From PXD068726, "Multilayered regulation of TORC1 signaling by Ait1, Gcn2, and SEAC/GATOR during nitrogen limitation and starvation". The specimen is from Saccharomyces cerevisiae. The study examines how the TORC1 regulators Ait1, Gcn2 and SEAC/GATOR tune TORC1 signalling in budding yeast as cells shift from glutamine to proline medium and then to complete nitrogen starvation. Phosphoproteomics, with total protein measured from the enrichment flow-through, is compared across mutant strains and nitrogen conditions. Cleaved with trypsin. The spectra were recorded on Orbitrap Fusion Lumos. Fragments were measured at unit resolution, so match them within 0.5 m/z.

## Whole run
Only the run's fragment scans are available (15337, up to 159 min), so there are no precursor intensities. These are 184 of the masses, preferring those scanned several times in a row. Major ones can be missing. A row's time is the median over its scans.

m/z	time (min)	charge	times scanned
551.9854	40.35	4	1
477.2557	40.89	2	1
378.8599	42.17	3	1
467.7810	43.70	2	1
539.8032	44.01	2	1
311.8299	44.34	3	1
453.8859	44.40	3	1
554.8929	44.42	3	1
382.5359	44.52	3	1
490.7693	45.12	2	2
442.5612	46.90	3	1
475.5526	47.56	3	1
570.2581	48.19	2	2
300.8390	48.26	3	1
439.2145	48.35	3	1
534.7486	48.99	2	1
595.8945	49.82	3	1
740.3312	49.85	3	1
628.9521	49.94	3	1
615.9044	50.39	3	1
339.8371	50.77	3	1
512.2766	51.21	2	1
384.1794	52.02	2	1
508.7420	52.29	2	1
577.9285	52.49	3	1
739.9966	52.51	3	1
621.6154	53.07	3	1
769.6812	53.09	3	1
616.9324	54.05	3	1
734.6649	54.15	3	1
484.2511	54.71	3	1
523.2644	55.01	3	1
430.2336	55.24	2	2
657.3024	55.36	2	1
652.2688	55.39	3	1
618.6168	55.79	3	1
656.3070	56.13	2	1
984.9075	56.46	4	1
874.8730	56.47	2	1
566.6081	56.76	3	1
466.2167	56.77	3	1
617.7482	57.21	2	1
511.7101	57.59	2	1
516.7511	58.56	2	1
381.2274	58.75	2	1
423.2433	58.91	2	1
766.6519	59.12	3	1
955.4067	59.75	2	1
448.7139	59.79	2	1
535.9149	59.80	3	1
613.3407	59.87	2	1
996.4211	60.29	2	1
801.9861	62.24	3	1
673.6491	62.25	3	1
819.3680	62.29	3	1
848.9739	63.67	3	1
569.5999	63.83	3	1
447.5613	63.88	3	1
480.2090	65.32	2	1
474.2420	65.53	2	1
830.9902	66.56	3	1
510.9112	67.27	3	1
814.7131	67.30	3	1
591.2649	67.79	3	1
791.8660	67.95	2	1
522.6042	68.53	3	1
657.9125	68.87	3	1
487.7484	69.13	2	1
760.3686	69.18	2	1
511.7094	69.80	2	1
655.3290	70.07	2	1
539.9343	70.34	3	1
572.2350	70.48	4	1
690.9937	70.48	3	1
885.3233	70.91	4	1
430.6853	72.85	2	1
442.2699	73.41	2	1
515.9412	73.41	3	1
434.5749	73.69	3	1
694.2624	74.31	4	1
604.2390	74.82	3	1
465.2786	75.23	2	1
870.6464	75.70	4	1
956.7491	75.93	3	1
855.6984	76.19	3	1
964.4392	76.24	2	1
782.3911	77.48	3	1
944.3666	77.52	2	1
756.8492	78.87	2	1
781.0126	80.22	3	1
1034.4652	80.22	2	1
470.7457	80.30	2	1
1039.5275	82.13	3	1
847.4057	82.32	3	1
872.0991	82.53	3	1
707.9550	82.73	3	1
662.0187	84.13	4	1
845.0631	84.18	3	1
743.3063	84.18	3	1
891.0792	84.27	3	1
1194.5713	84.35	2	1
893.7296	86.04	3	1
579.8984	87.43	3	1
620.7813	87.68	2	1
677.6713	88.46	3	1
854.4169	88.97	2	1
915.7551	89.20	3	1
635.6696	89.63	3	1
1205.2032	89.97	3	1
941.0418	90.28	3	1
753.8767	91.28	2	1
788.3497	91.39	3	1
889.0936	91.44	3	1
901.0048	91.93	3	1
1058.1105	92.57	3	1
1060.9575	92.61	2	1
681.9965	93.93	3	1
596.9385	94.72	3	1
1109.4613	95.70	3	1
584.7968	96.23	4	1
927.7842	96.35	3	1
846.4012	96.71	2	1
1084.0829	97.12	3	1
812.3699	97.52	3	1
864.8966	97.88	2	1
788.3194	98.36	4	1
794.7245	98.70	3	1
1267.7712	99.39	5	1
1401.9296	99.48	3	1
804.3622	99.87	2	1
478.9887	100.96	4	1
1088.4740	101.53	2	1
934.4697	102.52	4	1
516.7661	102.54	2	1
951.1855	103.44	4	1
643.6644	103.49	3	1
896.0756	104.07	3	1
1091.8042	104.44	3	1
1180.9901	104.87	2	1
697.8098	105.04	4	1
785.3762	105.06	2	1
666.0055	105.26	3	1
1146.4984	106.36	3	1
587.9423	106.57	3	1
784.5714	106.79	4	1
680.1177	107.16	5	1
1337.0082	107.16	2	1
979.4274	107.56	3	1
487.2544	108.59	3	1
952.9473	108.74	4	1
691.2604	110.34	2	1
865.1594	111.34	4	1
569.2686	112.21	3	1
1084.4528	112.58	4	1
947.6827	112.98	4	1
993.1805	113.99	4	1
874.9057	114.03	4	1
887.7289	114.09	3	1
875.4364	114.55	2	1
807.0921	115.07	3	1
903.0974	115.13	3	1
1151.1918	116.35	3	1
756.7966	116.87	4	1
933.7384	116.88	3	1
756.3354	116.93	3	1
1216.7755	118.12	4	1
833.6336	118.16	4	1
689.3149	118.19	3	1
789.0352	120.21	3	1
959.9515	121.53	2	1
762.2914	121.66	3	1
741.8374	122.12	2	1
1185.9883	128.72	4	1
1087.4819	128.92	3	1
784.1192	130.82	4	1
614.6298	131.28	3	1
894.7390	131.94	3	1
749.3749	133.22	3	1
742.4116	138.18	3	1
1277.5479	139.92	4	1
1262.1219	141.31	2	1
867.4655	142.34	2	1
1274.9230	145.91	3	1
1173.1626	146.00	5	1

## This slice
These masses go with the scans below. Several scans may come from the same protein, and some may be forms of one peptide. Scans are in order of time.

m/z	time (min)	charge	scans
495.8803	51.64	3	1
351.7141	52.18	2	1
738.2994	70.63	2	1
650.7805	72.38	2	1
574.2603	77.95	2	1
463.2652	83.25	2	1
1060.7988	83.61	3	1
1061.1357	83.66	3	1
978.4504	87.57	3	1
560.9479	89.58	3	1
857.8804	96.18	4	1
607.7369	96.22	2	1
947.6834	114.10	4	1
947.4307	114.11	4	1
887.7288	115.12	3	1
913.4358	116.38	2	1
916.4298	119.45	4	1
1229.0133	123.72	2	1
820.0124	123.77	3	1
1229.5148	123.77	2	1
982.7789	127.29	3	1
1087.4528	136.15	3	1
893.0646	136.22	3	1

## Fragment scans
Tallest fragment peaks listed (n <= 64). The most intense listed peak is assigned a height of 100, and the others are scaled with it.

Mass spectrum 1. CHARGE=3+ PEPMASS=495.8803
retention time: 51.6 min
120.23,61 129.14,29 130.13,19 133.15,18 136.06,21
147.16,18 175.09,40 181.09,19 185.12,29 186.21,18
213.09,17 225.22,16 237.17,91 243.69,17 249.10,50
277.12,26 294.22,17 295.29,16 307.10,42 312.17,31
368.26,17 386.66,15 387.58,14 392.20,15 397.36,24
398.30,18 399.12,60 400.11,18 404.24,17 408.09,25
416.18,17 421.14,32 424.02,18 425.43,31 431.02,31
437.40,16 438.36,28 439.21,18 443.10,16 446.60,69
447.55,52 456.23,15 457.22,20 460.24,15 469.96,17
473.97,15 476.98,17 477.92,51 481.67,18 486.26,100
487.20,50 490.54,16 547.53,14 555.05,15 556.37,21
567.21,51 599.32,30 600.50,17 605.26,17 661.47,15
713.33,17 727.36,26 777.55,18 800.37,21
Putative IDs:
1. FENS(+79.97)QSNLSSHR - 0.70
2. FENSQS(+79.97)NLSSHR - 0.25
Source protein: Membrane-anchored lipid-binding protein YSP2 (YSP2, Q06681)
Peak identities under the best match:
- y1, 175.09
- a2, 249.10
- b2, 277.12
- y2, 312.17
- y3, 399.12
- y3 13C, 400.11
- b4-H3PO4, 460.24
- y4, 486.26
- y10-H3PO4²⁺, 556.37
- y5, 599.32
- y10²⁺, 605.26
- y6, 713.33
- y7, 800.37

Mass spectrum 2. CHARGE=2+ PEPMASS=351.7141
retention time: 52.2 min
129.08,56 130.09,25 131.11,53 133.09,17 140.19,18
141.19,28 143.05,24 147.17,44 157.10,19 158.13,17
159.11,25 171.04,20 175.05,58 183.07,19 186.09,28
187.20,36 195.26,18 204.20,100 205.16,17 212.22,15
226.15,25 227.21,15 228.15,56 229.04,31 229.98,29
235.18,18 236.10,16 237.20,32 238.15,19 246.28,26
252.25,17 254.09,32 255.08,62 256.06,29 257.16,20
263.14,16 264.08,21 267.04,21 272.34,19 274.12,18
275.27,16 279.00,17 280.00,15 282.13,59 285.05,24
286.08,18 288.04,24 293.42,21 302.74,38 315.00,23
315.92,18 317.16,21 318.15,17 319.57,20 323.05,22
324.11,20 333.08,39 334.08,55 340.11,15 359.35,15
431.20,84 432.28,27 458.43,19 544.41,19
Putative IDs:
1. GTIGGIGK - 0.90
2. TGNLIGK - 0.10
Source protein: Vacuolar aminopeptidase 1 (APE1, P14904)
Peak identities under the best match:
- y1-H2O, 129.08
- a2, 131.11
- b2-H2O, 141.19
- y1, 147.17
- b2, 159.11
- y2, 204.20
- b3-H2O, 254.09
- b3, 272.34
- y3, 317.16
- y5, 431.20
- y5 13C, 432.28
- y6, 544.41

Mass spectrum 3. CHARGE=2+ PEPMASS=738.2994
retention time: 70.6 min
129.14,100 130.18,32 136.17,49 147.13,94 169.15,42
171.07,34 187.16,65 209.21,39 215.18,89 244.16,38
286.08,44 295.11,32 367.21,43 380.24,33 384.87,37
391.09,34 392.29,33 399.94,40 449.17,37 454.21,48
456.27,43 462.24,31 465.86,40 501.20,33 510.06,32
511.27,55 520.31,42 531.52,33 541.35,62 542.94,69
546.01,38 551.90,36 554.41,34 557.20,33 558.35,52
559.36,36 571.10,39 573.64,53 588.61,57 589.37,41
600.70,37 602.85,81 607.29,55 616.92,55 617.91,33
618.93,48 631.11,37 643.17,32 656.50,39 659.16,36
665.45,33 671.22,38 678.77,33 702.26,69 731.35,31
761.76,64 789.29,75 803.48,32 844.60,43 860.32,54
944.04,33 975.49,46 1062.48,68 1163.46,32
Putative IDs:
1. VDTSDAS(+79.97)LSEDEK - 0.95
Source protein: DNA mismatch repair protein MLH1 (MLH1, P38920)
Peak identities:
- y1-H2O, 129.14
- y1, 147.13
- a2, 187.16
- b2, 215.18
- y3, 391.09
- y4, 520.31
- y5, 607.29
- y7-H3PO4, 789.29
- y8-H3PO4, 860.32
- y9-H3PO4, 975.49
- y10-H3PO4, 1062.48
- y11-H3PO4, 1163.46

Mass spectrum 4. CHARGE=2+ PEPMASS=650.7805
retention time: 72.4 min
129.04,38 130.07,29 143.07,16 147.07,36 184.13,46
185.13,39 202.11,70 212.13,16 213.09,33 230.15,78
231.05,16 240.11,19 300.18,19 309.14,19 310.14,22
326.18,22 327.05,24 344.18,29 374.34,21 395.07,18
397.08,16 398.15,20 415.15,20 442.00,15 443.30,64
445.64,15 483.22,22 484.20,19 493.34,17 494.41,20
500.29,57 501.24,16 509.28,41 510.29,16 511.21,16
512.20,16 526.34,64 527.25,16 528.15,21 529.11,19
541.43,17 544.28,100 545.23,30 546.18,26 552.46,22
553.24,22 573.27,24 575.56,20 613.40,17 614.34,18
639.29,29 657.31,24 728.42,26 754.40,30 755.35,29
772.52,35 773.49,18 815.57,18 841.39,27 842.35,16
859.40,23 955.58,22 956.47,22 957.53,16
Putative IDs:
1. NDNSDITS(+79.97)NIK - 0.95
Source protein: G protein-coupled receptor GPR1 (GPR1, Q12361)
Peak identities:
- y1-H2O, 129.04
- y1, 147.07
- a2, 202.11
- b2-H2O, 212.13
- b2-NH3, 213.09
- b2, 230.15
- b3-H2O, 326.18
- b3-NH3, 327.05
- b3, 344.18
- y3, 374.34
- y4-H3PO4, 443.30
- b5-H2O, 528.15
- y5-H3PO4, 544.28
- y5-H3PO4 13C, 545.23
- y6-H3PO4, 657.31
- y6, 755.35
- y7-H3PO4, 772.52
- y7-H3PO4 13C, 773.49
- y8-H3PO4, 859.40

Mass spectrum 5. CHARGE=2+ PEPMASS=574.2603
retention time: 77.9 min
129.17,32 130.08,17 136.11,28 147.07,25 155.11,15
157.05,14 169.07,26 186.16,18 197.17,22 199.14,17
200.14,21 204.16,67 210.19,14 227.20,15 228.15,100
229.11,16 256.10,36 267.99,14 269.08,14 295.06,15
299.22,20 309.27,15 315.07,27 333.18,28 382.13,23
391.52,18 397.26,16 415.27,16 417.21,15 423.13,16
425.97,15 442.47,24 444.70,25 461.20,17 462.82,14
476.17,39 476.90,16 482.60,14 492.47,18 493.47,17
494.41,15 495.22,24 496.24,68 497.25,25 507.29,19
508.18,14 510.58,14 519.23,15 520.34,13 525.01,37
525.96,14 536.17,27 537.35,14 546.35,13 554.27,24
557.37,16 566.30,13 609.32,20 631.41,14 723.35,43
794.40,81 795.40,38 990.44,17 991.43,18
Putative IDs:
1. SS(+79.97)VANIYEGK - 0.60
2. S(+79.97)SVANIYEGK - 0.35
Source protein: RNA-binding protein NAB6 (NAB6, Q03735)
Peak identities under the best match:
- y1-H2O, 129.17
- immonium Y, 136.11
- y1, 147.07
- b2-H3PO4, 157.05
- y2-H2O, 186.16
- y2, 204.16
- b3-H3PO4, 256.10
- y3, 333.18
- y4, 496.24
- y4 13C, 497.25
- precursor-H3PO4²⁺, 525.01
- b6-H3PO4, 554.27
- y5, 609.32
- y6, 723.35
- y7, 794.40
- y7 13C, 795.40

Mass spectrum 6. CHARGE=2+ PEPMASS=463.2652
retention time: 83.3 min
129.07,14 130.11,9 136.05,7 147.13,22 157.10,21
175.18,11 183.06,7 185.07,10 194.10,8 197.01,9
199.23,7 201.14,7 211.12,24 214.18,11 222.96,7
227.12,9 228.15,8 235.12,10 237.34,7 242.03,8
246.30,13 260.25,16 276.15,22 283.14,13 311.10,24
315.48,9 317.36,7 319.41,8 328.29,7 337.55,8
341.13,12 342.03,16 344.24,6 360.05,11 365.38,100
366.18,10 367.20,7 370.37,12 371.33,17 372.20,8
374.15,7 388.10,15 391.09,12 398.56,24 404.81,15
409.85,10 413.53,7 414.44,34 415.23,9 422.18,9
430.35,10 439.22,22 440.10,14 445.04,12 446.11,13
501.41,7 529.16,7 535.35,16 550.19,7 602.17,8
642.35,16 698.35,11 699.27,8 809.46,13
Putative IDs:
1. VQYFQIK - 0.95
Source protein: Vacuolar aminopeptidase 1 (APE1, P14904)
Peak identities:
- y1-H2O, 129.07
- immonium Y, 136.05
- y1, 147.13
- b2-NH3, 211.12
- b2, 228.15
- y2, 260.25
- b3-NH3, 374.15
- b3, 391.09
- y4, 535.35
- y5, 698.35
- y6-NH3, 809.46

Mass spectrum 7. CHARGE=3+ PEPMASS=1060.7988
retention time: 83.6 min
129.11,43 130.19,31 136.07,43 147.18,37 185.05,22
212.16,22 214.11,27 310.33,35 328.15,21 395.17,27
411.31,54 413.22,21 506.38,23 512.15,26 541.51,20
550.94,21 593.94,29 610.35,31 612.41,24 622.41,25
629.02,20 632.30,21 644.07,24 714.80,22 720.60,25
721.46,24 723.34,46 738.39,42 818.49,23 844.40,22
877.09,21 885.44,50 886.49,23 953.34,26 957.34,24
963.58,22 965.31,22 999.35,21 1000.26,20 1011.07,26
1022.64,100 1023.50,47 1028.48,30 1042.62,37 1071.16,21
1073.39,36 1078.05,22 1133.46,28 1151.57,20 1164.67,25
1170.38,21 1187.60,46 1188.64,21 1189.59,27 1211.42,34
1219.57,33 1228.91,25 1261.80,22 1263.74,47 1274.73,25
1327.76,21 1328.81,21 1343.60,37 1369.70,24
Putative IDs:
1. VNNNADRC(+57.02)ENSSFT(+79.97)NVQQHFQAQTYK - 0.45
2. VNNNADRC(+57.02)ENSS(+79.97)FTNVQQHFQAQTYK - 0.30
3. VNNNADRC(+57.02)ENS(+79.97)SFTNVQQHFQAQTYK - 0.20
Source protein: G protein-coupled receptor GPR1 (GPR1, Q12361)
Peak identities under the best match:
- y1-H2O, 129.11
- immonium Y, 136.07
- y1, 147.18
- b2, 214.11
- y2, 310.33
- b3, 328.15
- y3, 411.31
- y5, 610.35
- y6, 738.39
- y7, 885.44
- y7 13C, 886.49
- y8, 1022.64
- y8 13C, 1023.50
- precursor-H3PO4³⁺, 1028.48
- b18-H2O²⁺, 1071.16
- b9, 1073.39
- b10, 1187.60
- b10 13C, 1188.64
- b11, 1274.73
- b12-H2O, 1343.60

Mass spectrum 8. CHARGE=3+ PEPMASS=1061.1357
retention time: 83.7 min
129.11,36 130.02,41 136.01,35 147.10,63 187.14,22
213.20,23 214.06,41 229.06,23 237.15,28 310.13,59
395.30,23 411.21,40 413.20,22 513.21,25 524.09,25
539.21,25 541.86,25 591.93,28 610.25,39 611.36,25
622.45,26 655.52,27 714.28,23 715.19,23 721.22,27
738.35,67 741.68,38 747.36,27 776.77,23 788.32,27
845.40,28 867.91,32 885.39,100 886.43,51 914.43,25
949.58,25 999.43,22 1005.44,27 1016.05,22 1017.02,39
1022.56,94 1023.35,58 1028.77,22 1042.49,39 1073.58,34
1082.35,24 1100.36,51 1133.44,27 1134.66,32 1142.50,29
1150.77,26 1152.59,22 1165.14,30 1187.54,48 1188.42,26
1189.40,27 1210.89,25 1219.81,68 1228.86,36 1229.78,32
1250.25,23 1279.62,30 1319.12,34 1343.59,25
Putative IDs:
1. VNNNADRC(+57.02)ENS(+79.97)SFTNVQQHFQAQTYK as its M+1 isotope - 0.40
2. VNNNADRC(+57.02)ENSS(+79.97)FTNVQQHFQAQTYK as its M+1 isotope - 0.35
3. VNNNADRC(+57.02)ENSSFT(+79.97)NVQQHFQAQTYK as its M+1 isotope - 0.25
Source protein: G protein-coupled receptor GPR1 (GPR1, Q12361)
Peak identities under the best match:
- y1-H2O, 129.11
- y1-NH3, 130.02
- immonium Y, 136.01
- y1, 147.10
- b2, 214.06
- y2, 310.13
- y3, 411.21
- b5, 513.21
- y4, 539.21
- y5, 610.25
- b12²⁺, 721.22
- y6, 738.35
- b14²⁺, 845.40
- y7, 885.39
- y7 13C, 886.43
- y15²⁺, 914.43
- y8-NH3 or y17-H3PO4²⁺, 1005.44
- b17²⁺, 1016.05
- y8, 1022.56
- y9-NH3, 1133.44
- b10, 1187.54
- b10 13C, 1188.42
- b12-H3PO4, 1343.59

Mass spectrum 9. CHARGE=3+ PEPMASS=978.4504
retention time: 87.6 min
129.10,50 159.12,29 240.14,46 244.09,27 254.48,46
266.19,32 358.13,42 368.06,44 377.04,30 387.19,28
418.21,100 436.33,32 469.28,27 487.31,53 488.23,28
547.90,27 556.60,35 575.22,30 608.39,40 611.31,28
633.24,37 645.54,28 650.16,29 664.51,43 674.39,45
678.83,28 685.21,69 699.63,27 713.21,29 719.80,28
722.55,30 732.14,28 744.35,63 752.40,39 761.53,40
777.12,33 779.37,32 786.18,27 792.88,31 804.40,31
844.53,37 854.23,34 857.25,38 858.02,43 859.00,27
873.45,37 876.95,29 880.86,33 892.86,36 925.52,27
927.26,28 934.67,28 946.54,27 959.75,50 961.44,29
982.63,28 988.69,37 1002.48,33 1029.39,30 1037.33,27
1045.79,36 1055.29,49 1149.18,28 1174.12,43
Putative IDs: no peptide assigned

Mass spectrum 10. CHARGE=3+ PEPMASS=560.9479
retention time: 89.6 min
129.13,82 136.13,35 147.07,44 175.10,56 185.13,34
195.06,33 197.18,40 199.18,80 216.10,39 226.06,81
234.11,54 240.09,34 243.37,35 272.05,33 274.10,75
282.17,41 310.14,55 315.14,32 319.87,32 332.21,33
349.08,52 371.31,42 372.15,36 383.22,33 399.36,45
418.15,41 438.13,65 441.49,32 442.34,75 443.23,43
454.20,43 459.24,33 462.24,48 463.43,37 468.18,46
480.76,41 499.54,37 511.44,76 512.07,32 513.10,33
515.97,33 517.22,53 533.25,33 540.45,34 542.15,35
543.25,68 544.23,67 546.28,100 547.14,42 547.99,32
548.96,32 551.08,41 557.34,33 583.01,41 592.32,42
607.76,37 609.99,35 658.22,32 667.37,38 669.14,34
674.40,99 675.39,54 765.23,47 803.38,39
Putative IDs: unidentified

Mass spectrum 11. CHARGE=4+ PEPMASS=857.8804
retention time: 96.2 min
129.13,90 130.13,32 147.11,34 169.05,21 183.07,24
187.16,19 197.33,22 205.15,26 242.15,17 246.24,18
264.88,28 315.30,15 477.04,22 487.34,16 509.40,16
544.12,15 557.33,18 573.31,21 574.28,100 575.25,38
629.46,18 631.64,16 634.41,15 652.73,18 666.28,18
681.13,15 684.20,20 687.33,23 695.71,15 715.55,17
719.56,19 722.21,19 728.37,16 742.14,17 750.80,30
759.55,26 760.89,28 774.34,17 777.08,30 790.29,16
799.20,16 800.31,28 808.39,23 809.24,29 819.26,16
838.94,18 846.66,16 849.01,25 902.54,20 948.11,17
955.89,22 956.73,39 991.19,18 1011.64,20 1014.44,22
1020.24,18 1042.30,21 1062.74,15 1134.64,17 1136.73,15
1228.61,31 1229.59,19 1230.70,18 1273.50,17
Putative IDs:
1. FGS(+79.97)DTDDDDIDLKPVEGGKDPDNQSLPNSEK as its M+1 isotope - 0.45
2. FGSDT(+79.97)DDDDIDLKPVEGGKDPDNQSLPNSEK as its M+1 isotope - 0.35
3. other - 0.20
Source protein: ATF/CREB activator 2 (CST6, P40535)
Peak identities under the best match:
- y1-H2O, 129.13
- y1, 147.11
- b2, 205.15
- y5, 574.28
- y5 13C, 575.25
- y6, 687.33
- y7, 774.34
- y8, 902.54
- y18²⁺, 955.89
- y19²⁺ or a9, 1020.24
- y11, 1228.61
- y11 13C, 1229.59

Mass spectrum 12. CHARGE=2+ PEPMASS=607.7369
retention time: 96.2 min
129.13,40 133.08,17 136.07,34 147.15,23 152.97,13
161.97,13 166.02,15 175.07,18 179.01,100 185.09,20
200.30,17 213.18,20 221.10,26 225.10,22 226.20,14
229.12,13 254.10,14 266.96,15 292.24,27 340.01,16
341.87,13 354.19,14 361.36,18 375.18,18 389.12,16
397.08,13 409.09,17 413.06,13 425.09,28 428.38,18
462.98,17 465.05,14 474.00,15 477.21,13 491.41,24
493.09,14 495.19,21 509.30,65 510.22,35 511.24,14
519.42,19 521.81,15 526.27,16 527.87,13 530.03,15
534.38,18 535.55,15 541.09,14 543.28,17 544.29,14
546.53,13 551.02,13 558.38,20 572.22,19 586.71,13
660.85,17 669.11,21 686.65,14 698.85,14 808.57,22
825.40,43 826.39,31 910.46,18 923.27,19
Putative IDs:
1. RS(+79.97)FSSYDLC(+57.02) - 0.40
2. RSFS(+79.97)SYDLC(+57.02) - 0.15
3. RSFSS(+79.97)YDLC(+57.02) - 0.10
4. other - 0.35
Source protein: Uncharacterized protein YLR149C (YLR149C, Q99296), if the peptide is right
Peak identities under the best match:
- a1, 129.13
- immonium Y, 136.07
- y1, 179.01
- y2, 292.24
- b4, 558.38
- b6, 808.57
- b7-H3PO4, 825.40
- b7, 923.27

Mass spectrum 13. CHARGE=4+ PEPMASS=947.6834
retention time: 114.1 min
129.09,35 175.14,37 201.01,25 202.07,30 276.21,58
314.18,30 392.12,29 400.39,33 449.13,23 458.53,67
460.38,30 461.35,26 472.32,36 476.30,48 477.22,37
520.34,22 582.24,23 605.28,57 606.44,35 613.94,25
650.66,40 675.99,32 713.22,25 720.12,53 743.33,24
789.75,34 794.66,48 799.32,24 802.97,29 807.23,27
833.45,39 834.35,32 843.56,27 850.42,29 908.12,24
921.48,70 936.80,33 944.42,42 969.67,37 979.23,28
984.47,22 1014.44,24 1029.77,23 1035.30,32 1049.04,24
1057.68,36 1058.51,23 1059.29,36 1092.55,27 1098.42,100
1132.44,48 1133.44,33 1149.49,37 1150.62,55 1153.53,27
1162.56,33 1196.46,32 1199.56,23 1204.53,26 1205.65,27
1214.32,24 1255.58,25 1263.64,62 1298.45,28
Putative IDs:
1. LNVETHTSS(+79.97)DIDNDILHVGAPTDLGGNSNDEAETR as its M+1 isotope - 0.25
2. LNVET(+79.97)HTSSDIDNDILHVGAPTDLGGNSNDEAETR as its M+1 isotope - 0.25
3. LNVETHTS(+79.97)SDIDNDILHVGAPTDLGGNSNDEAETR as its M+1 isotope - 0.25
4. LNVETHT(+79.97)SSDIDNDILHVGAPTDLGGNSNDEAETR as its M+1 isotope - 0.15
Source protein: Protein SRL2 (SRL2, Q12020)
Peak identities under the best match:
- y1, 175.14
- y2, 276.21
- y4, 476.30
- y5, 605.28
- y23³⁺, 799.32
- y7, 834.35
- y17-H2O²⁺, 843.56
- y8, 921.48
- b17-H3PO4²⁺, 944.42
- b20-H3PO4²⁺, 1057.68
- y10, 1092.55
- y11, 1149.49
- b22²⁺, 1205.65
- b23-H3PO4²⁺, 1214.32
- y24²⁺, 1255.58

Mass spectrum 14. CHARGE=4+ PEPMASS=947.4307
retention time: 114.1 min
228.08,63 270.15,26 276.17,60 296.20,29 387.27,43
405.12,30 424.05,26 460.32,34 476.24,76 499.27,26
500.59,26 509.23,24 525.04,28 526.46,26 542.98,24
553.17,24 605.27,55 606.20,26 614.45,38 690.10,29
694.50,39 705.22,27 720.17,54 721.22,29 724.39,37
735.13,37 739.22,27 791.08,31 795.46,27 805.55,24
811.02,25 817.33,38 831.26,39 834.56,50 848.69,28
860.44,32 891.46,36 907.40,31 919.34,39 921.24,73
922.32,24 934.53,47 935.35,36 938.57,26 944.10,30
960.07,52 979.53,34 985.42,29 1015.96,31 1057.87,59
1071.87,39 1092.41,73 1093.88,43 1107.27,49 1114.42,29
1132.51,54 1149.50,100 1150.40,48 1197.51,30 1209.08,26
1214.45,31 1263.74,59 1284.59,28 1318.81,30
Putative IDs:
1. LNVETHTSS(+79.97)DIDNDILHVGAPTDLGGNSNDEAETR - 0.45
2. LNVETHTS(+79.97)SDIDNDILHVGAPTDLGGNSNDEAETR - 0.35
3. LNVETHTSSDIDNDILHVGAPT(+79.97)DLGGNSNDEAETR - 0.10
4. LNVETHT(+79.97)SSDIDNDILHVGAPTDLGGNSNDEAETR - 0.05
Source protein: Protein SRL2 (SRL2, Q12020)
Peak identities under the best match:
- b2, 228.08
- y2, 276.17
- y3, 405.12
- y4, 476.24
- y5, 605.27
- y5 13C, 606.20
- y6, 720.17
- y6 13C, 721.22
- b7, 795.46
- y8, 921.24
- y8 13C, 922.32
- b17-H3PO4²⁺, 944.10
- b28³⁺, 985.42
- y10, 1092.41
- y11, 1149.50
- y11 13C, 1150.40

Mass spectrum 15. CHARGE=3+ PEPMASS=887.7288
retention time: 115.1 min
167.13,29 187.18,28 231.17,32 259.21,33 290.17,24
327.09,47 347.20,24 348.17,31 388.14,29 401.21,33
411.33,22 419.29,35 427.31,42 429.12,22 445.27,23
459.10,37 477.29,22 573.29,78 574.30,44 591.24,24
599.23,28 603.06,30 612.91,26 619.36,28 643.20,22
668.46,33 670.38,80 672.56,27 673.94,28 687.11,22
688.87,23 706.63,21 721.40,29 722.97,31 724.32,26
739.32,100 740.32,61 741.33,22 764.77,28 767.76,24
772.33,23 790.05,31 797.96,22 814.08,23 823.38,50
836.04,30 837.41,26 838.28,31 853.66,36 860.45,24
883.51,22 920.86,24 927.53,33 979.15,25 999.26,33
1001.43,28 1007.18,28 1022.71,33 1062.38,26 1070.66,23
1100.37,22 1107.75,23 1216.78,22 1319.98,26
Putative IDs:
1. EEFAAAPNDTSSGTNAM(+15.99)LPS(+79.97)PESLK as its M+1 isotope - 0.98
Source protein: SWI/SNF chromatin-remodeling complex subunit SNF5 (SNF5, P18480)
Peak identities:
- a2, 231.17
- b2, 259.21
- y3, 347.20
- b3-H2O, 388.14
- y7²⁺, 419.29
- b4, 477.29
- y5, 573.29
- a6, 591.24
- b6, 619.36
- y7-H3PO4, 739.32
- y14²⁺, 764.77
- y7, 837.41
- y10-H3PO4, 1070.66

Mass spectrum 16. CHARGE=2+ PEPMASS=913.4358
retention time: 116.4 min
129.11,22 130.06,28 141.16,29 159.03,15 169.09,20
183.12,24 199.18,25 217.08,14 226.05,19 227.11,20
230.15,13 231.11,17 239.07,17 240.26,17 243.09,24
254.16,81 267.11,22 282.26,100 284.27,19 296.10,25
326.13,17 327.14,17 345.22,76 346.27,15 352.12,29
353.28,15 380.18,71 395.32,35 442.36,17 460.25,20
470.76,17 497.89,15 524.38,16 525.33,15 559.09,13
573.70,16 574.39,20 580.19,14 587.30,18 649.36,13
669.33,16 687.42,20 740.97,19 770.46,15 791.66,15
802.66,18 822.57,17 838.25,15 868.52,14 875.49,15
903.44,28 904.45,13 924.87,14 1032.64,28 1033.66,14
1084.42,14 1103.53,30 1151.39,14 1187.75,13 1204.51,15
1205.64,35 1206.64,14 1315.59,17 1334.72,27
Putative IDs:
1. S(+79.97)VILETAETDLNDPTK - 0.99
Source protein: Rho-GTPase-activating protein LRG1 (LRG1, P35688)
Peak identities:
- y1-H2O, 129.11
- y1-NH3, 130.06
- b2-H3PO4, 169.09
- y2-H2O, 230.15
- y2-NH3, 231.11
- a2, 239.07
- b2, 267.11
- b3-H3PO4, 282.26
- y3, 345.22
- a3, 352.12
- b3, 380.18
- b4-H3PO4, 395.32
- y4, 460.25
- b5-H3PO4, 524.38
- y5, 574.39
- y6-H2O, 669.33
- y6, 687.42
- y8, 903.44
- y9, 1032.64
- y9 13C, 1033.66
- y10, 1103.53
- y11, 1204.51
- y12-H2O, 1315.59

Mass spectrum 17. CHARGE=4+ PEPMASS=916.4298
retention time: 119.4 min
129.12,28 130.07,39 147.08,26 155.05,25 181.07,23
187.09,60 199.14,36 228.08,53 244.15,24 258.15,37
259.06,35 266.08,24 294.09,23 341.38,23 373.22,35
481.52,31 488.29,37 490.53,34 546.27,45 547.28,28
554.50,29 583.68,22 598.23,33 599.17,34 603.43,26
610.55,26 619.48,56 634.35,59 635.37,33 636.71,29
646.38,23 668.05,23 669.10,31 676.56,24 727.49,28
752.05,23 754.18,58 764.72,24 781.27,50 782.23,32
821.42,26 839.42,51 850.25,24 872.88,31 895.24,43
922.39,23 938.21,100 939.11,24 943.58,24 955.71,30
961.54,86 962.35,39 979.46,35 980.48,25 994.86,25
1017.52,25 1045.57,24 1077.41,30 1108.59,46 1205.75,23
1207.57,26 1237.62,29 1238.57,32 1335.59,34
Putative IDs:
1. HQASNNES(+79.97)EEEIINLPTIGPPVHDPTEPDFQK - 0.75
2. HQAS(+79.97)NNESEEEIINLPTIGPPVHDPTEPDFQK - 0.10
Source protein: Membrane-anchored lipid-binding protein YSP2 (YSP2, Q06681)
Peak identities under the best match:
- y1-H2O, 129.12
- y1, 147.08
- b2, 266.08
- y8²⁺, 481.52
- b9-H3PO4²⁺, 490.53
- b11-H3PO4²⁺, 619.48
- y5, 634.35
- y13²⁺, 754.18
- b7, 781.27
- b7 13C, 782.23
- b8-H3PO4, 850.25
- y17²⁺, 938.21
- b16²⁺ or y8-H2O, 943.58
- y8, 961.54
- y8 13C, 962.35
- b9-H3PO4, 979.46
- b9-H3PO4 13C, 980.48
- y18²⁺, 994.86
- b9, 1077.41
- b11-H3PO4, 1237.62
- b11, 1335.59

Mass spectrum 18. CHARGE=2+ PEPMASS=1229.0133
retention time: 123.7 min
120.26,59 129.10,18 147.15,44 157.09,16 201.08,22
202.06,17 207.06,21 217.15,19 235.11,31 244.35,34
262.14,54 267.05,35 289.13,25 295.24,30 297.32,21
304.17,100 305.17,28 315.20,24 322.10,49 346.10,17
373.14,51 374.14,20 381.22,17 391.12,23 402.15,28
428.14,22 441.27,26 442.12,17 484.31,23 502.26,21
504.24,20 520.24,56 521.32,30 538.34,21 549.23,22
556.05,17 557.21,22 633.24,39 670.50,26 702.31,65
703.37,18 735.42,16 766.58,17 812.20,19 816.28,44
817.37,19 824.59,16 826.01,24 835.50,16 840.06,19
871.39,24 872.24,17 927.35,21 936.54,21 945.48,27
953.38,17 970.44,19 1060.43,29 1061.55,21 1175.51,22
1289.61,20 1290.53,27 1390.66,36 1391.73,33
Putative IDs:
1. SSFFSSNIVTNDDENS(+79.97)IEEDK - 0.50
2. SSFFSSNLVTNDDENS(+79.97)IEEDK - 0.50
Source protein: G protein-coupled receptor GPR1 (GPR1, Q12361)
Peak identities under the best match:
- immonium F, 120.26
- y1-H2O, 129.10
- y1, 147.15
- b2-H2O, 157.09
- y2, 262.14
- b3-H2O, 304.17
- b3, 322.10
- y3-H2O, 373.14
- y3, 391.12
- a4, 441.27
- y4-H2O, 502.26
- y4, 520.24
- y5, 633.24
- y6-H3PO4, 702.31
- y6-H3PO4 13C, 703.37
- y7-H3PO4, 816.28
- y7-H3PO4 13C, 817.37
- y8-H3PO4, 945.48
- y9-H3PO4, 1060.43
- y9-H3PO4 13C, 1061.55
- y10-H3PO4, 1175.51
- y11-H3PO4, 1289.61
- y12-H3PO4, 1390.66
- y12-H3PO4 13C, 1391.73

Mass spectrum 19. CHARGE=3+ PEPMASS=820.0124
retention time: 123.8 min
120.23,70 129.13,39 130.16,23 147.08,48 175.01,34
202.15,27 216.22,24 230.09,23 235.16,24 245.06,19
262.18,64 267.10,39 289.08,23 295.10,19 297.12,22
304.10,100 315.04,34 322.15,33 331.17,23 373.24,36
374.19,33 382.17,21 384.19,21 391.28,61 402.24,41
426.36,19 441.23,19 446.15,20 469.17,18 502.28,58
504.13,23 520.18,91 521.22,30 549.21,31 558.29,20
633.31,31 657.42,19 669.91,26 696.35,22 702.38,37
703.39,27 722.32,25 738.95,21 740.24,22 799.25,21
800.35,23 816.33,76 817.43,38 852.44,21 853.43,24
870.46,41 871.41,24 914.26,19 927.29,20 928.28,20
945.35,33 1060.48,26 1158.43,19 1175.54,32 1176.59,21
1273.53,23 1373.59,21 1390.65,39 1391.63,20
Putative IDs:
1. SSFFSSNIVTNDDENS(+79.97)IEEDK as its M+1 isotope - 0.50
2. SSFFSSNLVTNDDENS(+79.97)IEEDK as its M+1 isotope - 0.50
Source protein: G protein-coupled receptor GPR1 (GPR1, Q12361)
Peak identities under the best match:
- immonium F, 120.23
- y1-H2O, 129.13
- y1, 147.08
- b2, 175.01
- b4²⁺, 235.16
- y2-NH3, 245.06
- y2, 262.18
- b3-H2O, 304.10
- b3, 322.15
- y3, 391.28
- a4, 441.23
- b4, 469.17
- y4, 520.18
- y4 13C, 521.22
- y5, 633.31
- y6-H3PO4, 702.38
- b7-NH3, 740.24
- y6, 800.35
- y7-H3PO4, 816.33
- y7-H3PO4 13C, 817.43
- b8-H2O, 852.44
- b8-NH3, 853.43
- b8, 870.46
- b8 13C, 871.41
- y7, 914.26
- y8-H3PO4, 945.35
- y9-H3PO4, 1060.48
- y9, 1158.43
- y10, 1273.53

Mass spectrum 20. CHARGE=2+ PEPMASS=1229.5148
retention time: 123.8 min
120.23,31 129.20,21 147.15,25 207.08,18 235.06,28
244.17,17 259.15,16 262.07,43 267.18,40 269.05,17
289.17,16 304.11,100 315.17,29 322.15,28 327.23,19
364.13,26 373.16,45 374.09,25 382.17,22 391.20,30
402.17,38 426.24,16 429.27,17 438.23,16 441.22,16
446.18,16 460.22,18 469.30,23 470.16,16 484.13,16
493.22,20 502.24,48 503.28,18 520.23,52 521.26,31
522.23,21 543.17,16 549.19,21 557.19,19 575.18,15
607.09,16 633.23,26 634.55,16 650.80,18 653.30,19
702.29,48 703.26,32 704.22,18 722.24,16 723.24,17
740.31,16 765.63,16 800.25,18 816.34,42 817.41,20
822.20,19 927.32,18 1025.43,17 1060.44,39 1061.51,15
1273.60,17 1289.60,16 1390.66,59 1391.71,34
Putative IDs:
1. SSFFSSNIVTNDDENS(+79.97)IEEDK as its M+1 isotope - 0.50
2. SSFFSSNLVTNDDENS(+79.97)IEEDK as its M+1 isotope - 0.50
Source protein: G protein-coupled receptor GPR1 (GPR1, Q12361)
Peak identities under the best match:
- immonium F, 120.23
- y1-H2O, 129.20
- y1, 147.15
- y2-H2O, 244.17
- y2, 262.07
- b3-H2O, 304.11
- b3, 322.15
- y3-H2O, 373.16
- y3, 391.20
- a4, 441.22
- b4, 469.30
- y4-H2O, 502.24
- y4-H2O 13C, 503.28
- y4, 520.23
- y5, 633.23
- y6-H3PO4, 702.29
- b7-NH3, 740.31
- y6, 800.25
- y7-H3PO4, 816.34
- y7-H3PO4 13C, 817.41
- y8-H2O, 1025.43
- y9-H3PO4, 1060.44
- y9-H3PO4 13C, 1061.51
- y10, 1273.60
- y11-H3PO4, 1289.60
- y12-H3PO4, 1390.66
- y12-H3PO4 13C, 1391.71

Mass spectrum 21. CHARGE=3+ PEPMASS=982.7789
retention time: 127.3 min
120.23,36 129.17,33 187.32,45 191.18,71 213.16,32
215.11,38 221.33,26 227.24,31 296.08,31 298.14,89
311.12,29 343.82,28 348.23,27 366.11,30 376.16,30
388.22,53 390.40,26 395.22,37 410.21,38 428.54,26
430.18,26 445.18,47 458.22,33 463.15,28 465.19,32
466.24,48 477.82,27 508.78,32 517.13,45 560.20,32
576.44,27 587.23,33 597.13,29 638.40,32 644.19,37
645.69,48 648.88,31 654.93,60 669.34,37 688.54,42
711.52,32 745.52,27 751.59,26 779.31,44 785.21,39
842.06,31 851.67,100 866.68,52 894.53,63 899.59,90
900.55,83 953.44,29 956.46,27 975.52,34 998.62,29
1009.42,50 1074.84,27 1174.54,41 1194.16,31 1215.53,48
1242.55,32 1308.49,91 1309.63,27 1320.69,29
Putative IDs:
1. AFESFLRPPST(+79.97)PDLPSDDDNFAANSR - 0.45
2. AFESFLRPPS(+79.97)TPDLPSDDDNFAANSR - 0.25
3. AFES(+79.97)FLRPPSTPDLPSDDDNFAANSR - 0.20
Source protein: Uncharacterized protein YLR149C (YLR149C, Q99296)
Peak identities under the best match:
- immonium F, 120.23
- a2, 191.18
- b3, 348.23
- y3, 376.16
- y7²⁺, 390.40
- y4-NH3, 430.18
- y12²⁺, 654.93
- y13²⁺, 711.52
- y20-H2O³⁺, 745.52
- y20³⁺, 751.59
- y7, 779.31
- y8, 894.53
- y25-H2O³⁺ or y25-NH3³⁺, 953.44
- y9, 1009.42
- y12, 1308.49
- y12 13C, 1309.63

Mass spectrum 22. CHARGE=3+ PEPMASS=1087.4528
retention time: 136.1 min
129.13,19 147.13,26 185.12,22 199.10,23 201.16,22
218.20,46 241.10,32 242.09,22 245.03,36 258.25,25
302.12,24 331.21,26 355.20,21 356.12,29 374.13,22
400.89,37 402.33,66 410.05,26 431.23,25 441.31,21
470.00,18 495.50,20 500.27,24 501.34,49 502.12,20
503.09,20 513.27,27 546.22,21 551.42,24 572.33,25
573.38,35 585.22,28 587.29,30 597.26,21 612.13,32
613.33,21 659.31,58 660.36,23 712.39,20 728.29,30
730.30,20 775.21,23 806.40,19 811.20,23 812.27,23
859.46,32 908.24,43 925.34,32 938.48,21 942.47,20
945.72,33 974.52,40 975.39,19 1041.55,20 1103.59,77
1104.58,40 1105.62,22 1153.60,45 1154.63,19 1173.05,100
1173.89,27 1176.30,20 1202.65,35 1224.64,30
Putative IDs:
1. NTS(+79.97)NTDDNVDDIGDEEDEVEDEASAVALAK - 0.55
2. NTSNT(+79.97)DDNVDDIGDEEDEVEDEASAVALAK - 0.30
3. NT(+79.97)SNTDDNVDDIGDEEDEVEDEASAVALAK - 0.10
Source protein: Histone deacetylase complex subunit CTI6 (CTI6, Q08923)
Peak identities under the best match:
- y1-H2O, 129.13
- y1, 147.13
- b2-NH3, 199.10
- y2-NH3, 201.16
- y2, 218.20
- y3, 331.21
- a3, 355.20
- y4, 402.33
- b5-H3PO4, 500.27
- y5, 501.34
- y6, 572.33
- y7, 659.31
- y7 13C, 660.36
- b7-H3PO4, 730.30
- b7-NH3, 811.20
- y9, 859.46
- b16²⁺, 908.24
- y10, 974.52
- y10 13C, 975.39
- y11, 1103.59
- y11 13C, 1104.58
- y12, 1202.65

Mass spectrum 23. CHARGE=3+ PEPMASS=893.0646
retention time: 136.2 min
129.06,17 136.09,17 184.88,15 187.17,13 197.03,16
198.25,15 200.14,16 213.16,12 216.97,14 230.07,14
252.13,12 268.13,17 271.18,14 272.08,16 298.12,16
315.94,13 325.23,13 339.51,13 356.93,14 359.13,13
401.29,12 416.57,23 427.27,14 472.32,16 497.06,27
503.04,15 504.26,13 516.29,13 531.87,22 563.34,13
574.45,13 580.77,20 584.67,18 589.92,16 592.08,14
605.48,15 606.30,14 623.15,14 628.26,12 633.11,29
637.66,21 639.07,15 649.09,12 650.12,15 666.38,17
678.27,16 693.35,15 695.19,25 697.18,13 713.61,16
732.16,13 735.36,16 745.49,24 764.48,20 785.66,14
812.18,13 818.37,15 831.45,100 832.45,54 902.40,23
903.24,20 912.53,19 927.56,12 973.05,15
Putative IDs: none found

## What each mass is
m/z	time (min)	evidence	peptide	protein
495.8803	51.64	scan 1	FENS(+79.97)QSNLSSHR (site uncertain)	YSP2
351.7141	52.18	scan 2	GTIGGIGK	APE1
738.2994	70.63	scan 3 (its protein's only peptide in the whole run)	VDTSDAS(+79.97)LSEDEK	MLH1 (rests on one peptide)
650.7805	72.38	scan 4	NDNSDITS(+79.97)NIK	GPR1
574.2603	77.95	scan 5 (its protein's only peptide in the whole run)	SS(+79.97)VANIYEGK (site uncertain)	NAB6 (rests on one peptide)
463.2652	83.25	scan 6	VQYFQIK	APE1
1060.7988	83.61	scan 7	VNNNADRC(+57.02)ENSSFT(+79.97)NVQQHFQAQTYK (site uncertain)	GPR1
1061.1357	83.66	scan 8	VNNNADRC(+57.02)ENS(+79.97)SFTNVQQHFQAQTYK as its M+1 isotope (site uncertain)	GPR1
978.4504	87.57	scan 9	not assigned	-
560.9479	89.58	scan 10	not assigned	-
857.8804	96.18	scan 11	FGS(+79.97)DTDDDDIDLKPVEGGKDPDNQSLPNSEK as its M+1 isotope (site uncertain)	CST6
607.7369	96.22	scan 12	RS(+79.97)FSSYDLC(+57.02) (only a guess)	YLR149C, if the peptide is right
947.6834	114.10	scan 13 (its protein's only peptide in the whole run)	LNVETHTSS(+79.97)DIDNDILHVGAPTDLGGNSNDEAETR as its M+1 isotope (site uncertain)	SRL2 (rests on one peptide)
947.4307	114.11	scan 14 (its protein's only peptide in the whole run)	LNVETHTSS(+79.97)DIDNDILHVGAPTDLGGNSNDEAETR (site uncertain)	SRL2 (rests on one peptide)
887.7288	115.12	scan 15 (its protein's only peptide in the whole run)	EEFAAAPNDTSSGTNAM(+15.99)LPS(+79.97)PESLK as its M+1 isotope	SNF5 (rests on one peptide)
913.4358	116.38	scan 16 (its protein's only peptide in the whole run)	S(+79.97)VILETAETDLNDPTK	LRG1 (rests on one peptide)
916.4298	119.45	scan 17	HQASNNES(+79.97)EEEIINLPTIGPPVHDPTEPDFQK (site uncertain)	YSP2
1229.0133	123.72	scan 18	SSFFSSNIVTNDDENS(+79.97)IEEDK (I or L uncertain)	GPR1
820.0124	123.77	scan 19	SSFFSSNIVTNDDENS(+79.97)IEEDK as its M+1 isotope (I or L uncertain)	GPR1
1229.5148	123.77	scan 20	SSFFSSNIVTNDDENS(+79.97)IEEDK as its M+1 isotope (I or L uncertain)	GPR1
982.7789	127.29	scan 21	AFESFLRPPST(+79.97)PDLPSDDDNFAANSR (site uncertain)	YLR149C
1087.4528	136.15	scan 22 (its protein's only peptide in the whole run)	NTS(+79.97)NTDDNVDDIGDEEDEVEDEASAVALAK (site uncertain)	CTI6 (rests on one peptide)
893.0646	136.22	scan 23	not assigned	-

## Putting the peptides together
- Scans 1 and 17: 2 peptides of Membrane-anchored lipid-binding protein YSP2 (YSP2, Q06681). These scans cover residues 502-513 and 1025-1056 of its 1438 residues.
- Scans 2 and 6: 2 peptides of Vacuolar aminopeptidase 1 (APE1, P14904). These scans cover residues 287-294 and 441-447 of its 514 residues.
- Scans 4, 7, 8, 18, 19 and 20: 3 peptides of G protein-coupled receptor GPR1 (GPR1, Q12361). These scans cover residues 474-484, 582-607 and 888-908 of its 961 residues.